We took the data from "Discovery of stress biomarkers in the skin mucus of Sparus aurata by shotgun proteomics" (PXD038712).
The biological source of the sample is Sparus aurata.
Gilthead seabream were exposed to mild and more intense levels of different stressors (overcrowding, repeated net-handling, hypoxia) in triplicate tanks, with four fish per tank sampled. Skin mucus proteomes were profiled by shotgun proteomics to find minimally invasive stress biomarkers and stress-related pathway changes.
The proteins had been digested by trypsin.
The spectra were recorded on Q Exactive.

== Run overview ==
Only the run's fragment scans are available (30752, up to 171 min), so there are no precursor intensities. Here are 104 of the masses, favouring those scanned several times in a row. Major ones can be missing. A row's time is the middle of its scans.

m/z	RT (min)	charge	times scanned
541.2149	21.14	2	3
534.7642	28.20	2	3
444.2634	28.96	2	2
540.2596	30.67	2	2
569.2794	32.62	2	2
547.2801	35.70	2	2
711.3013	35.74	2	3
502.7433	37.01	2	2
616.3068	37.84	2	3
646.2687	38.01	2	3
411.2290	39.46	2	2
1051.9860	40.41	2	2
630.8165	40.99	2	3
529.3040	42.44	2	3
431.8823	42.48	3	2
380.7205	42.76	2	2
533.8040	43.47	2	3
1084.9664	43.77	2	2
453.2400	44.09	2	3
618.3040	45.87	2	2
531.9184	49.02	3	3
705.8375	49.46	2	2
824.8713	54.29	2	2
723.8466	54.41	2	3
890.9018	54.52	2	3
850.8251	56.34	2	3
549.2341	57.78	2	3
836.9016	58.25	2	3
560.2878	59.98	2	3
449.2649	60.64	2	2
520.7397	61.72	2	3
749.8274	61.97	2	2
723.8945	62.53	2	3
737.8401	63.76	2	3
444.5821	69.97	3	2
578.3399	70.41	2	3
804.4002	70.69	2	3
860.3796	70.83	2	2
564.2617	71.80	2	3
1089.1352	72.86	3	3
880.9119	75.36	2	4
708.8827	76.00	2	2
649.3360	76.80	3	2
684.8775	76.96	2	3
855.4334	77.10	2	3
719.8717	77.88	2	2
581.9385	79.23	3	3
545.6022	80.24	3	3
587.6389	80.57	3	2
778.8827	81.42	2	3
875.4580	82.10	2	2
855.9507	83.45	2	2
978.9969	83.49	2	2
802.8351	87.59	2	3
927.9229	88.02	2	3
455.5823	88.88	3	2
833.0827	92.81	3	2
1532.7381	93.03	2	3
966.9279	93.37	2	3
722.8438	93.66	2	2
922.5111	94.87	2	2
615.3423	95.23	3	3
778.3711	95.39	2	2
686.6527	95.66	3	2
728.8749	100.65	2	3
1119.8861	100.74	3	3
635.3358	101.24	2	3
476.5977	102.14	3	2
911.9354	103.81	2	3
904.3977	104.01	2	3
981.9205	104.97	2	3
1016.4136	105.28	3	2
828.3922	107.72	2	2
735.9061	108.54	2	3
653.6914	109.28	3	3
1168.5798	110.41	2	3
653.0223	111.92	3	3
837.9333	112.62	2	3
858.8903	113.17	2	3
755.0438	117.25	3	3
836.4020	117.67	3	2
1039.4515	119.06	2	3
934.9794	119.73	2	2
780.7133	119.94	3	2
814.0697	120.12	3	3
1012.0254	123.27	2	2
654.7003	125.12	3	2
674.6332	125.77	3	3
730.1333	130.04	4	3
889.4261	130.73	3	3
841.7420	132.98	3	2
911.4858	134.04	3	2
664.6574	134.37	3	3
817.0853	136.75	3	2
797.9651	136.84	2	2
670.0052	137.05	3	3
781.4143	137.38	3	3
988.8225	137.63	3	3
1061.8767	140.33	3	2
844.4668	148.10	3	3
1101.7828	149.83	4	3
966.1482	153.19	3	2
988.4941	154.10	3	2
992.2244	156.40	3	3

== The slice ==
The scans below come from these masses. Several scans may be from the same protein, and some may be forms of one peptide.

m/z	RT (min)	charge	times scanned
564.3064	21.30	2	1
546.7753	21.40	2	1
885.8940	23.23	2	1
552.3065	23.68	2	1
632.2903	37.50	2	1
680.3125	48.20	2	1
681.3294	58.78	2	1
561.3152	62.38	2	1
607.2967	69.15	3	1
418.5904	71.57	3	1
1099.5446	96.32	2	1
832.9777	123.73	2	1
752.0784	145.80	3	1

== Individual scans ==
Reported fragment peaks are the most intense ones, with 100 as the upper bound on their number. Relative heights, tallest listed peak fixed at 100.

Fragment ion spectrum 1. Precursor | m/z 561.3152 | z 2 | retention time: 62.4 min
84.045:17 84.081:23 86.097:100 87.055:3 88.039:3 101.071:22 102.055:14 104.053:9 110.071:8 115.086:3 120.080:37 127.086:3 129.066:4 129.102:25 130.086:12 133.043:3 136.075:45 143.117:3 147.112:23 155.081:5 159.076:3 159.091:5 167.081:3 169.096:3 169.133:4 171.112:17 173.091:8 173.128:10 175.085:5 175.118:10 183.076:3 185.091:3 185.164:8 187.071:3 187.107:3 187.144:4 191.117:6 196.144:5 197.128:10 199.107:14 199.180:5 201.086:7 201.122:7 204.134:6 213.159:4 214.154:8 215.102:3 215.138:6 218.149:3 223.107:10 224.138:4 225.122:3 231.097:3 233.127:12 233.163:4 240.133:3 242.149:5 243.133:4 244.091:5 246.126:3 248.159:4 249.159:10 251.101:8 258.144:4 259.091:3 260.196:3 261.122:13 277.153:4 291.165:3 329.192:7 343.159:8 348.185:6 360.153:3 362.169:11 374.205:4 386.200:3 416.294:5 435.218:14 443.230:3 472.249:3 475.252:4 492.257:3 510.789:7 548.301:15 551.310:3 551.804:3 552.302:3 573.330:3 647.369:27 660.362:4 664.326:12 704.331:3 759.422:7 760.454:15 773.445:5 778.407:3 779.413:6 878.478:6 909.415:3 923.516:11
Peak assignments: y1+ +K = 147.112; y2+ +G = 204.134; y3+ +S = 291.165; y4+ +G = 348.185; y5+ +S = 435.218; y6+ +L = 548.301; y7+ +V = 647.369; y8+ +I = 760.454; y9+ +Y = 923.516; y10++ +P = 510.789; b2+ +TP = 199.107; b3+ +Y = 362.169; b4+ +I = 475.252; y1-H2O+ = 129.102; y1-NH3+ = 130.086; y2-NH3+ = 187.107; a2+ = 171.112; parent-H2O++ = 552.302; int. LSG-H2O = 240.133; int. LSG = 258.144; int. PYI = 374.205; imm. K-NH3 = 84.081; imm. L/I = 86.097; imm. Y = 136.075
Ranking:
1. TPYIVLSGSGK - 0.99
Source protein: Spliceosome associated factor 1, recruiter of U4/U6.U5 tri-snRNP (sart1, A0A671YAQ5)

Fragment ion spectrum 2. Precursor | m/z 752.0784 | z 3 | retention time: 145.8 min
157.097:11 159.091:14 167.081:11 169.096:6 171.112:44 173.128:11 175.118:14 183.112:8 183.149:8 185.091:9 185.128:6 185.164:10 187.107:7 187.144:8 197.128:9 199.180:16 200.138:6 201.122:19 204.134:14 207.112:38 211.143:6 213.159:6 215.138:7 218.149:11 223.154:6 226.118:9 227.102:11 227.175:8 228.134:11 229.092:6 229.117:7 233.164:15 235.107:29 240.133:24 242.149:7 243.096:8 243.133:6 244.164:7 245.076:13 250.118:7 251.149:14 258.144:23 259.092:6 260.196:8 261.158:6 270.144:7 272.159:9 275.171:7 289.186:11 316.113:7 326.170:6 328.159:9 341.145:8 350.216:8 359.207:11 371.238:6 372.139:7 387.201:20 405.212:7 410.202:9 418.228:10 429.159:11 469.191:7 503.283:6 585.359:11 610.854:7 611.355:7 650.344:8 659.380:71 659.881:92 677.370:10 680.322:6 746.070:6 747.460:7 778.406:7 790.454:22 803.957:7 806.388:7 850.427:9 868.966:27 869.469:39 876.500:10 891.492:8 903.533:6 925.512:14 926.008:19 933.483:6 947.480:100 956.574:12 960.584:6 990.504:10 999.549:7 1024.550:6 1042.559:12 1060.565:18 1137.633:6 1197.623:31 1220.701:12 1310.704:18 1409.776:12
Peak assignments: y2+ +AK = 218.149; y3+ +A = 289.186; y4+ +E = 418.228; y6+ +FD = 680.322; y8+ +GL = 850.427; y9+ +P = 947.480; y10+ +L = 1060.565; y11+ +H = 1197.623; y12+ +I = 1310.704; y13+ +V = 1409.776; y17++ = 868.966; y18++ +I = 925.512; y20++ +SF = 1042.559; b2+ +AV = 171.112; b3+ +S = 258.144; b4+ +F = 405.212; y2-H2O+ = 200.138; y2-NH3+ = 201.122; y3-NH3+ = 272.159; b3-H2O+ = 240.133; b4-H2O+ = 387.201; parent-H2O+++ = 746.070; int. GNG = 229.092; int. DEA = 316.113; int. GNGV = 328.159; int. VIH = 350.216; y17++ isotope = 869.469; y18++ isotope = 926.008
Ranking:
1. AVSFIGNGVVIHLPGLFDEAAK - 0.99
Source protein: Adenylosuccinate synthetase (adssl, A0A671TQW3)

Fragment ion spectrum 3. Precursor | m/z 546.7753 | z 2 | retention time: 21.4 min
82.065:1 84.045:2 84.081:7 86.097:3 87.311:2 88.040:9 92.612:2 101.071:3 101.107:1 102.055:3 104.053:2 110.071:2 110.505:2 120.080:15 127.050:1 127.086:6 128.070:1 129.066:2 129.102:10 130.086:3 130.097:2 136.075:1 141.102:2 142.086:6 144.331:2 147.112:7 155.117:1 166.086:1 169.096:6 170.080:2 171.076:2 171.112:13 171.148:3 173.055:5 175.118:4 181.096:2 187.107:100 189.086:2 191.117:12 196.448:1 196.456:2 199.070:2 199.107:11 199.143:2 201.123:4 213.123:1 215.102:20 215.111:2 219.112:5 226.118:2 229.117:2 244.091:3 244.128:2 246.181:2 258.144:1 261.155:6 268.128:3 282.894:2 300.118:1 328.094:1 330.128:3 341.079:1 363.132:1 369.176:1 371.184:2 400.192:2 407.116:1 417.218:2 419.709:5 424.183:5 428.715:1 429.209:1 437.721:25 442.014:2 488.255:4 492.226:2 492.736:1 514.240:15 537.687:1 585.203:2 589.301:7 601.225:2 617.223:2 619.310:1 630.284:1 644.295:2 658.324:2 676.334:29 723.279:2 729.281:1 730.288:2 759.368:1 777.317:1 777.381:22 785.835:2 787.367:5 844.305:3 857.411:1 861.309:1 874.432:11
Peak assignments: y1+ +R = 175.118; y4+ +ANQ = 488.255; y5+ +T = 589.301; y7+ +TS = 777.381; y8+ +P = 874.432; y8++ = 437.721; b2+ +FA = 219.112; b7+ = 676.334; y3-NH3+ = 400.192; y7-H2O+ = 759.368; y8-NH3+ = 857.411; y8-H2O++ = 428.715; y8-NH3++ = 429.209; a2+ = 191.117; imm. Q-NH3 = 84.045; imm. Q = 101.071; imm. F = 120.080
Ranking:
1. FAPTSTANQR - 0.99
Source protein: Ubiquitin carboxyl-terminal hydrolase (USP10, A0A671XR58)

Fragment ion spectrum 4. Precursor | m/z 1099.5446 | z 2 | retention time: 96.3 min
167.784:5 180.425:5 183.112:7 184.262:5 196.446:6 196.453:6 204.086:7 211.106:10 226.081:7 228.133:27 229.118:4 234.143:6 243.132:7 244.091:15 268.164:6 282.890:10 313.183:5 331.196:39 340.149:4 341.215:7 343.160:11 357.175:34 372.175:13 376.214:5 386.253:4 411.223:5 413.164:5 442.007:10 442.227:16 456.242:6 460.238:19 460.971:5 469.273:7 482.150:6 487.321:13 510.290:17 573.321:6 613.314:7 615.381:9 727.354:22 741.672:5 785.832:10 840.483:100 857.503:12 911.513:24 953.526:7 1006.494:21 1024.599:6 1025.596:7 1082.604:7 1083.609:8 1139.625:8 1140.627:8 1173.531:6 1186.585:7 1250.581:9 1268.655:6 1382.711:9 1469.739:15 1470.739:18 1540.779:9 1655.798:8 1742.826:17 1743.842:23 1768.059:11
Peak assignments: y2+ +SK = 234.143; y3+ +P = 331.196; y4+ +E = 460.238; y5+ +I = 573.321; y8+ +PGL = 840.483; y9+ +A = 911.513; y10+ +L = 1024.599; y11+ +D = 1139.625; y12+ +E = 1268.655; y13+ +N = 1382.711; y14+ +S = 1469.739; y15+ +A = 1540.779; y16+ +D = 1655.798; y17+ +S = 1742.826; b2+ +LN = 228.133; b3+ +E = 357.175; b4+ +V = 456.242; y3-H2O+ = 313.183; y4-H2O+ = 442.227; b2-NH3+ = 211.106; b3-NH3+ = 340.149; int. NE-H2O = 226.081; int. EV = 229.118; int. IE = 243.132; int. NE = 244.091; int. PGL = 268.164; int. NEV = 343.160; int. PGLIE = 510.290; y10+ isotope = 1025.596; y11+ isotope = 1140.627; y14+ isotope = 1470.739; y17+ isotope = 1743.842
Ranking:
1. LNEVSDASNEDLAPGLIEPSK - 0.99
Source protein: non-specific serine/threonine protein kinase (SLK, A0A671WEK7)

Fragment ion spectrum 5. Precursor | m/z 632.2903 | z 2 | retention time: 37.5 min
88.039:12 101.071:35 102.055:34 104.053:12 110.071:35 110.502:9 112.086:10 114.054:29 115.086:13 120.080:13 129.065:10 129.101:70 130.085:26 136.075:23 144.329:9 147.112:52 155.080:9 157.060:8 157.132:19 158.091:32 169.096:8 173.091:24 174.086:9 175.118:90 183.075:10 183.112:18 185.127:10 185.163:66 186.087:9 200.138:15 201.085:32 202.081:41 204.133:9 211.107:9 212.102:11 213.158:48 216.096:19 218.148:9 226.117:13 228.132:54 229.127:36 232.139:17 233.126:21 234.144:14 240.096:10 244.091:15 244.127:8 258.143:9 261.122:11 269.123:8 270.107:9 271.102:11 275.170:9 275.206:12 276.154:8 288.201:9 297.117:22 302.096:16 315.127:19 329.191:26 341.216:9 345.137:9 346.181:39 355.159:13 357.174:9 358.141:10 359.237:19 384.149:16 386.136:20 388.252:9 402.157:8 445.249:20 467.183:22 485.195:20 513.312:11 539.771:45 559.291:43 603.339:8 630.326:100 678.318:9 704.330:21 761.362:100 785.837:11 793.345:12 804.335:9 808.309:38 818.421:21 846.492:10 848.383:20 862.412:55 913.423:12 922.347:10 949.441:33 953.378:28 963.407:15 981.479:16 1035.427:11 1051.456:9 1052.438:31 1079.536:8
Peak assignments: y1+ +R = 175.118; y2+ +G = 232.139; y3+ +N = 346.181; y4+ +V = 445.249; y5+ +N = 559.291; y6+ +A = 630.326; y7+ +M = 761.362; y8+ +T = 862.412; y9+ +S = 949.441; b1+ +[Acetyl]-A = 114.054; b2+ +S = 201.085; b3+ +N = 315.127; b4+ +S = 402.157; y1-NH3+ = 158.091; b2-H2O+ = 183.075; b3-H2O+ = 297.117; b4-H2O+ = 384.149; b5-H2O+ = 485.195; a2+ = 173.091; imm. M = 104.053; imm. R-NH3 = 112.086
Ranking:
1. [Acetyl]-ASNSTMANVNGR - 0.99
Source protein: Adenylosuccinate synthetase (adssl, A0A671TQW3)

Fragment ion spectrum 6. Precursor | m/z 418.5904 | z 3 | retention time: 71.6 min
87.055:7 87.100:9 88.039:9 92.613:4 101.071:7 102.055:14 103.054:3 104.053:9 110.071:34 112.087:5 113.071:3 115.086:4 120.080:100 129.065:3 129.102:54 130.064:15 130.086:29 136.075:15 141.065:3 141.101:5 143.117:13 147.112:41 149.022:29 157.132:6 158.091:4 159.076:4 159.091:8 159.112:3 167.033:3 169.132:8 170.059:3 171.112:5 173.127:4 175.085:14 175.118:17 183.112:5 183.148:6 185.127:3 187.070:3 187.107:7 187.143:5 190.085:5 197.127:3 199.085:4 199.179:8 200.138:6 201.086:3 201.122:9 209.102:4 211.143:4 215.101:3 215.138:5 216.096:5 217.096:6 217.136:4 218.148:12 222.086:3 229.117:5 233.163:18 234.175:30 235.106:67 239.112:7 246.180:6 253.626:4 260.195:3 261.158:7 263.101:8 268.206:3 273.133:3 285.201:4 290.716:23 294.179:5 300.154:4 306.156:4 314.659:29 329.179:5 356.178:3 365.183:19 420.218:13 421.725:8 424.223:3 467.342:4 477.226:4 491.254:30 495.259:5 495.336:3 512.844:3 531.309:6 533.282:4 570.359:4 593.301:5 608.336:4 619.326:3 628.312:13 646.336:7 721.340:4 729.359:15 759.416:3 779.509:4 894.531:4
Peak assignments: y1+ +K = 147.112; y2+ +A = 218.148; y5+ +AIE = 531.309; y6+ +D = 646.336; y7+ +L = 759.416; b2+ +RK = 285.201; b4+ +PI = 495.336; y1-H2O+ = 129.102; y1-NH3+ = 130.086; y2-H2O+ = 200.138; y2-NH3+ = 201.122; y3-H2O+ = 329.179; a4+ = 467.342; imm. D = 88.039; imm. E = 102.055; imm. R-NH3 = 112.087
Ranking:
1. RKPILDAIEAK - 0.90
Source protein: non-specific serine/threonine protein kinase (LOC115583233, A0A671UER4)
Likely co-fragmented peptide: DFFLTHASSAR [z=3] - y1+ = 175.118; b2+ = 263.101; y4+ = 420.218; y5+ = 491.254; y6+ = 628.312; y7+ = 729.359

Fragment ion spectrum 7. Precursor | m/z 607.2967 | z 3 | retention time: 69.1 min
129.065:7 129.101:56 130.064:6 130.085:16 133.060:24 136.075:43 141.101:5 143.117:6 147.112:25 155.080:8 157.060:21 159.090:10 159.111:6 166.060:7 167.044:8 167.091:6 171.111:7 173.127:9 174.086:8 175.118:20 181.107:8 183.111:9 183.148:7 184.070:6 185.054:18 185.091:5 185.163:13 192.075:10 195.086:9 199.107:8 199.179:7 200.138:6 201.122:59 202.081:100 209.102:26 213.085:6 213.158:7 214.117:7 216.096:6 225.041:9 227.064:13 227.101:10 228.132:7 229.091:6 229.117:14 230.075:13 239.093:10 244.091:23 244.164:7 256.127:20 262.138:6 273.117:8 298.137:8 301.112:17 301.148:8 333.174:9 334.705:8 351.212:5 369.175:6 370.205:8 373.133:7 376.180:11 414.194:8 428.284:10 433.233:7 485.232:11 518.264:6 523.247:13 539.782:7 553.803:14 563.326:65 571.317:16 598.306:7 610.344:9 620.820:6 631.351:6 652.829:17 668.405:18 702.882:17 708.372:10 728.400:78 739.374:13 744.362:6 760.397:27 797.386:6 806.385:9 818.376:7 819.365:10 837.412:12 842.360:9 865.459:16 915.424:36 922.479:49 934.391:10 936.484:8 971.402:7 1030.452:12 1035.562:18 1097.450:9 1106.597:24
Peak assignments: y1+ +K = 147.112; y3+ +GE = 333.174; y3++ = 167.091; y7+ = 819.365; y8+ +D = 934.391; y9+ +Y = 1097.450; y14++ = 806.385; b2+ +AH = 209.102; y1-H2O+ = 129.101; y1-NH3+ = 130.085; y14-H2O++ = 797.386; a2+ = 181.107; imm. Y = 136.075
Ranking:
1. AHSVLSKYDEEIDGEK - 0.80
Source protein: Spliceosome associated factor 1, recruiter of U4/U6.U5 tri-snRNP (sart1, A0A671YAQ5), if the peptide is right

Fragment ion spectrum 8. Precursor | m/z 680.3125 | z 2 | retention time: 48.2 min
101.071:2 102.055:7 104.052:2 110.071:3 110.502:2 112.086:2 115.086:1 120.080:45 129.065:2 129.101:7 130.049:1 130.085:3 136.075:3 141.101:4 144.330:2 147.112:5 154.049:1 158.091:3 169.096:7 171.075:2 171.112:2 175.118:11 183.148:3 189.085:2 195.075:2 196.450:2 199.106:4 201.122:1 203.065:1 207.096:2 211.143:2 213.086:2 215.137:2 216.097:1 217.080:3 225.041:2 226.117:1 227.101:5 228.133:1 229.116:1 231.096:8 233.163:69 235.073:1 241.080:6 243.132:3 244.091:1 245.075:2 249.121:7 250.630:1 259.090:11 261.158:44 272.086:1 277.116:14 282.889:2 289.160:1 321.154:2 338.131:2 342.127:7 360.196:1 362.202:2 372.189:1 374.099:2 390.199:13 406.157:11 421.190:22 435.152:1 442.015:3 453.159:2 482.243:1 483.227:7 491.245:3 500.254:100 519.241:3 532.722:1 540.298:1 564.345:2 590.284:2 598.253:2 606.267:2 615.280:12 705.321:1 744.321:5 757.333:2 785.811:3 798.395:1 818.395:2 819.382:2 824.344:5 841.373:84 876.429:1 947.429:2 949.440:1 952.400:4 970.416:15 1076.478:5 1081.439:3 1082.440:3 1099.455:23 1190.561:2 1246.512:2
Peak assignments: y1+ +R = 175.118; y2+ +N = 289.160; y4+ +PN = 500.254; y5+ +D = 615.280; y6+ +E = 744.321; y7+ +P = 841.373; y7++ = 421.190; y8+ +E = 970.416; y9+ +E = 1099.455; y10+ +F = 1246.512; b2+ +LF = 261.158; b3+ +E = 390.199; b4+ +E = 519.241; y1-NH3+ = 158.091; y4-H2O+ = 482.243; y4-NH3+ = 483.227; y5-NH3+ = 598.253; y7-NH3+ = 824.344; y8-H2O+ = 952.400; y9-H2O+ = 1081.439; b3-H2O+ = 372.189; a2+ = 233.163; a3+ = 362.202; a4+ = 491.245; int. EP-CO = 199.106; int. DP = 213.086; int. ED-CO = 217.080; int. EP = 227.101; int. EE-CO = 231.096; int. EE-H2O = 241.080; int. ED = 245.075; int. FE-CO = 249.121; int. EE = 259.090; int. FE = 277.116; int. PED = 342.127; int. FEE = 406.157; imm. E = 102.055; imm. R-NH3 = 112.086; imm. F = 120.080; y9-H2O+ isotope = 1082.440
Ranking:
1. LFEEPEDPNNR - 0.99
Source protein: Serine/threonine-protein phosphatase 2A 55 kDa regulatory subunit B (A0A671XV86)

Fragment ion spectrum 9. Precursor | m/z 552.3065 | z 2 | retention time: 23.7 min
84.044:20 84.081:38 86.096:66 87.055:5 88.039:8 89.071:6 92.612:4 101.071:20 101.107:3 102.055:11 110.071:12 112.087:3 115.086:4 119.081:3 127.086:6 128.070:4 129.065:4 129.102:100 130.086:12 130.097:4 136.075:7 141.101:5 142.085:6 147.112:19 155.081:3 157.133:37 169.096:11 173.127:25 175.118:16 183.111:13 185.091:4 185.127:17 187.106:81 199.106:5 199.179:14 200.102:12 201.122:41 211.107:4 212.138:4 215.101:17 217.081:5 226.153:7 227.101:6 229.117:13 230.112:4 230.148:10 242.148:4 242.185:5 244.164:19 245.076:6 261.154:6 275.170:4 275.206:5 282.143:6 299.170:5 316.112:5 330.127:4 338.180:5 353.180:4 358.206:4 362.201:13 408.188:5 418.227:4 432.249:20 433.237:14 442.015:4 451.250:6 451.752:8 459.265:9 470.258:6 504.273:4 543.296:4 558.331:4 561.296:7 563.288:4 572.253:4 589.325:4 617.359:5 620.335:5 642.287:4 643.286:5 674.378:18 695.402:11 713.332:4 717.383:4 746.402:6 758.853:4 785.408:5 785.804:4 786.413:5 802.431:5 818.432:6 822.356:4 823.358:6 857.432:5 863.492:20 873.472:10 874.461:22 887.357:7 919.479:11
Peak assignments: y1+ +R = 175.118; y4+ +EIS = 504.273; y5+ +I = 617.359; y6+ +E = 746.402; y7+ +Q = 874.461; b2+ +TK = 230.148; b3+ +Q = 358.206; y7-NH3+ = 857.432; b2-H2O+ = 212.138; parent-H2O++ = 543.296; imm. E-H2O = 84.044; imm. K-NH3 = 84.081; imm. L/I = 86.096; imm. Q = 101.071; imm. K = 101.107; imm. E = 102.055; imm. R-NH3 = 112.087
Ranking:
1. TKQEIEISR - 0.90
Source protein: Ubiquitin carboxyl-terminal hydrolase (USP10, A0A671XR58)

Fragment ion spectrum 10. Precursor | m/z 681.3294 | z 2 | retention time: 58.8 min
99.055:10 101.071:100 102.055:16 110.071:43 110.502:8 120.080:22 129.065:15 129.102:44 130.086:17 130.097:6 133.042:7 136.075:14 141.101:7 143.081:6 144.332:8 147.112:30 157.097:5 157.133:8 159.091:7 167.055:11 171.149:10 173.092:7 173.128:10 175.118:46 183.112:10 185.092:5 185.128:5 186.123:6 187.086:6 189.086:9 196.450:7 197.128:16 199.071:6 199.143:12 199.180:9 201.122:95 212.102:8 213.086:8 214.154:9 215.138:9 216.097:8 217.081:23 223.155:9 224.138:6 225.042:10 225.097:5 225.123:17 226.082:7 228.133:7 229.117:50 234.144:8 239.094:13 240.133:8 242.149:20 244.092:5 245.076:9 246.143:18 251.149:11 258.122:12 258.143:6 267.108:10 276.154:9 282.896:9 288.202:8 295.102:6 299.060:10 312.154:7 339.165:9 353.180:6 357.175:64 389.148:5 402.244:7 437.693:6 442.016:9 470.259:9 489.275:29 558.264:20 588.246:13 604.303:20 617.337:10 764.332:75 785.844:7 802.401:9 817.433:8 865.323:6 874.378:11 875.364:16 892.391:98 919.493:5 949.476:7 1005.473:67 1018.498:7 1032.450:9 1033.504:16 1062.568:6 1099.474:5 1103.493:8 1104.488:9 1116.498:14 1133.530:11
Peak assignments: y1+ +R = 175.118; y2+ +I = 288.202; y3+ +N = 402.244; y4+ +S = 489.275; y5+ +D = 604.303; y6+ +C[Carbamidomethyl] = 764.332; y7+ +Q = 892.391; y8+ +L = 1005.473; y9+ +Q = 1133.530; b2+ +DL = 229.117; b3+ +Q = 357.175; b4+ +L = 470.259; y7-H2O+ = 874.378; y7-NH3+ = 875.364; y7-H2O++ = 437.693; y9-NH3+ = 1116.498; y9-H2O++ = 558.264; b3-H2O+ = 339.165; a2+ = 201.122; int. LQ-CO = 214.154; int. NI = 228.133; int. LQ = 242.149; imm. Q = 101.071; imm. C(cam) = 133.042
Ranking:
1. DLQLQC[Carbamidomethyl]DSNIR - 0.99
Source protein: non-specific serine/threonine protein kinase (SLK, A0A671WEK7)

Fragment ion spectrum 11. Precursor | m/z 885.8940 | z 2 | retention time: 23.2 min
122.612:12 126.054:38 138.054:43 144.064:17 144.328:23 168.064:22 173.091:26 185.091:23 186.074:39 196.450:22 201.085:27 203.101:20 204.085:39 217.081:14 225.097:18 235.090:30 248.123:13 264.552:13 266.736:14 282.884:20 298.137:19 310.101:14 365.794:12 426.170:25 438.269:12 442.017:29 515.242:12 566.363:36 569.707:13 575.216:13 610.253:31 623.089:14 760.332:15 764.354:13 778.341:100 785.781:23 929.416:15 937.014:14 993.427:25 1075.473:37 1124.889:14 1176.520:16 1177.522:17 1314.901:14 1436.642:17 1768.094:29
Peak assignments: y2+ +TD = 235.090; y10+ = 993.427; b2+ +HS = 225.097; b4+ +SN = 426.170; b6+ +PS = 610.253; b8+ +PA = 778.341; b11+ +PAE = 1075.473; b12+ +T = 1176.520; y2-H2O+ = 217.081; b8-H2O+ = 760.332; int. PAE = 298.137; b12+ isotope = 1177.522
Ranking:
1. HSSNPSPAPAETGTTTTD - 0.90
Source protein: Rho GTPase activating protein 27, like (arhgap27l, A0A671WHQ9)

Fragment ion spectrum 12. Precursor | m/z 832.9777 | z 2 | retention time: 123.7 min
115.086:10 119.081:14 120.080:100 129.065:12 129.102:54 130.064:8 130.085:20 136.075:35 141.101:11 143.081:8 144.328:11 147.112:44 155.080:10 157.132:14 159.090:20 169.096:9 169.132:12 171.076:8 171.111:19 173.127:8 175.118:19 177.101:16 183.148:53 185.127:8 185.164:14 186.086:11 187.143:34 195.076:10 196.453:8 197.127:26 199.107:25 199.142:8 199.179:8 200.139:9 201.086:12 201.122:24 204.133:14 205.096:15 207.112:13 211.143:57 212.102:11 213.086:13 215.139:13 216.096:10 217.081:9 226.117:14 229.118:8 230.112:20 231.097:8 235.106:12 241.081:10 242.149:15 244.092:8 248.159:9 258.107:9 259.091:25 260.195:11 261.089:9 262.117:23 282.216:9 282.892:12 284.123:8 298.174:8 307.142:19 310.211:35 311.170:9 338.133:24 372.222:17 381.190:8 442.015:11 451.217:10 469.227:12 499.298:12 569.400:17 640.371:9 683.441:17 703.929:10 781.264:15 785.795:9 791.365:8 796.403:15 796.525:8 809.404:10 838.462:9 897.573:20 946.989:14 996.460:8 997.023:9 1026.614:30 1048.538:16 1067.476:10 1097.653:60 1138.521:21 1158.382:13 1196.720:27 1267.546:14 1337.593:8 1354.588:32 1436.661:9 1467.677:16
Peak assignments: y1+ +K = 147.112; y2+ +I = 260.195; y5+ +PVL = 569.400; y6+ +N = 683.441; y7+ +I = 796.525; y8+ +T = 897.573; y9+ +E = 1026.614; y10+ +A = 1097.653; y11+ +V = 1196.720; y13++ +PL = 703.929; b2+ +EE = 259.091; b4+ +PL = 469.227; y1-H2O+ = 129.102; y1-NH3+ = 130.085; b2-H2O+ = 241.081; b3-H2O+ = 338.133; b4-H2O+ = 451.217; a2+ = 231.097; int. PLV = 310.211; int. NPV = 311.170
Ranking:
1. EEPLVAETINPVLIK - 0.99
Source protein: Spliceosome associated factor 1, recruiter of U4/U6.U5 tri-snRNP (sart1, A0A671YAQ5)

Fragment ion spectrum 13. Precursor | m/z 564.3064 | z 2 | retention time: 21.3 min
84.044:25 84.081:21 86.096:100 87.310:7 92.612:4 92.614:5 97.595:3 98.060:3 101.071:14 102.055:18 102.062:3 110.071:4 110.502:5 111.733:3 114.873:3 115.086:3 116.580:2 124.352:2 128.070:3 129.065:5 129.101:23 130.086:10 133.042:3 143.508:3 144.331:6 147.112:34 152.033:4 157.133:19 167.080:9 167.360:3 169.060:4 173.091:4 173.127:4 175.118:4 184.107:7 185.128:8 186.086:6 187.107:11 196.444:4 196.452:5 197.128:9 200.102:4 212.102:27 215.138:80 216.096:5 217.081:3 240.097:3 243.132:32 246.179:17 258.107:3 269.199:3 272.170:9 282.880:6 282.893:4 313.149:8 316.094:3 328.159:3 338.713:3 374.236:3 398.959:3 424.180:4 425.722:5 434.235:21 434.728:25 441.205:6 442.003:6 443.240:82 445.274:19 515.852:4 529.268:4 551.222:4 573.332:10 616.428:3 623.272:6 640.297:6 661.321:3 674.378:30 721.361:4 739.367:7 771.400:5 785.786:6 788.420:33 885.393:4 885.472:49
Peak assignments: y1+ +K = 147.112; y2+ +V = 246.179; y3+ +Q = 374.236; y4+ +A = 445.274; y5+ +Q = 573.332; y6+ +T = 674.378; y7+ +N = 788.420; y8+ +P = 885.472; y8++ = 443.240; b2+ +LE = 243.132; y1-H2O+ = 129.101; y1-NH3+ = 130.086; y7-NH3+ = 771.400; y8-H2O++ = 434.235; y8-NH3++ = 434.728; a2+ = 215.138; int. PN-CO = 184.107; int. QA = 200.102; int. PN = 212.102; int. NT = 216.096; int. PNT = 313.149; int. QAQ = 328.159; int. PNTQ = 441.205; int. PNTQAQ = 640.297; imm. E-H2O = 84.044; imm. K-NH3 = 84.081; imm. L/I = 86.096; imm. Q = 101.071; imm. E = 102.055
Ranking:
1. LEPNTQAQVK - 0.99
Source protein: AP-2 complex subunit alpha (AP2A2, A0A671U2W7)

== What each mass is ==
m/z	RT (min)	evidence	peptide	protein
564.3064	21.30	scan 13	LEPNTQAQVK	AP2A2
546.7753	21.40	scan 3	FAPTSTANQR	USP10
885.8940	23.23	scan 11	HSSNPSPAPAETGTTTTD	arhgap27l
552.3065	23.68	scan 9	TKQEIEISR	USP10
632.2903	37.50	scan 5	[Acetyl]-ASNSTMANVNGR	adssl
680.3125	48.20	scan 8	LFEEPEDPNNR	Serine/threonine-protein phosphatase 2A 55 kDa regulatory subunit B (A0A671XV86)
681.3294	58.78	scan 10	DLQLQC[Carbamidomethyl]DSNIR	SLK
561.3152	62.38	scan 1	TPYIVLSGSGK	sart1
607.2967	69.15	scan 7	AHSVLSKYDEEIDGEK (uncertain)	sart1, if the peptide is right
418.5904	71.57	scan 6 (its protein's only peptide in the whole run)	RKPILDAIEAK	non-specific serine/threonine protein kinase (A0A671UER4) (rests on one peptide)
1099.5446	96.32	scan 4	LNEVSDASNEDLAPGLIEPSK	SLK
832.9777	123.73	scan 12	EEPLVAETINPVLIK	sart1
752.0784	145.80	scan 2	AVSFIGNGVVIHLPGLFDEAAK	adssl

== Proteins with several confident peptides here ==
- Scans 1 and 12: 2 peptides of Spliceosome associated factor 1, recruiter of U4/U6.U5 tri-snRNP (sart1, A0A671YAQ5). These scans cover residues 126-140 and 764-774 of its 783 residues. Scan 7 may belong here too.
- Scans 2 and 5: 2 peptides of Adenylosuccinate synthetase (adssl, A0A671TQW3). These scans cover residues 2-13 and 108-129 of its 473 residues.
- Scans 3 and 9: 2 peptides of Ubiquitin carboxyl-terminal hydrolase (USP10, A0A671XR58). These scans cover residues 235-244 and 734-742 of its 869 residues.
- Scans 4 and 10: 2 peptides of non-specific serine/threonine protein kinase (SLK, A0A671WEK7). These scans cover residues 399-419 and 1102-1112 of its 1204 residues.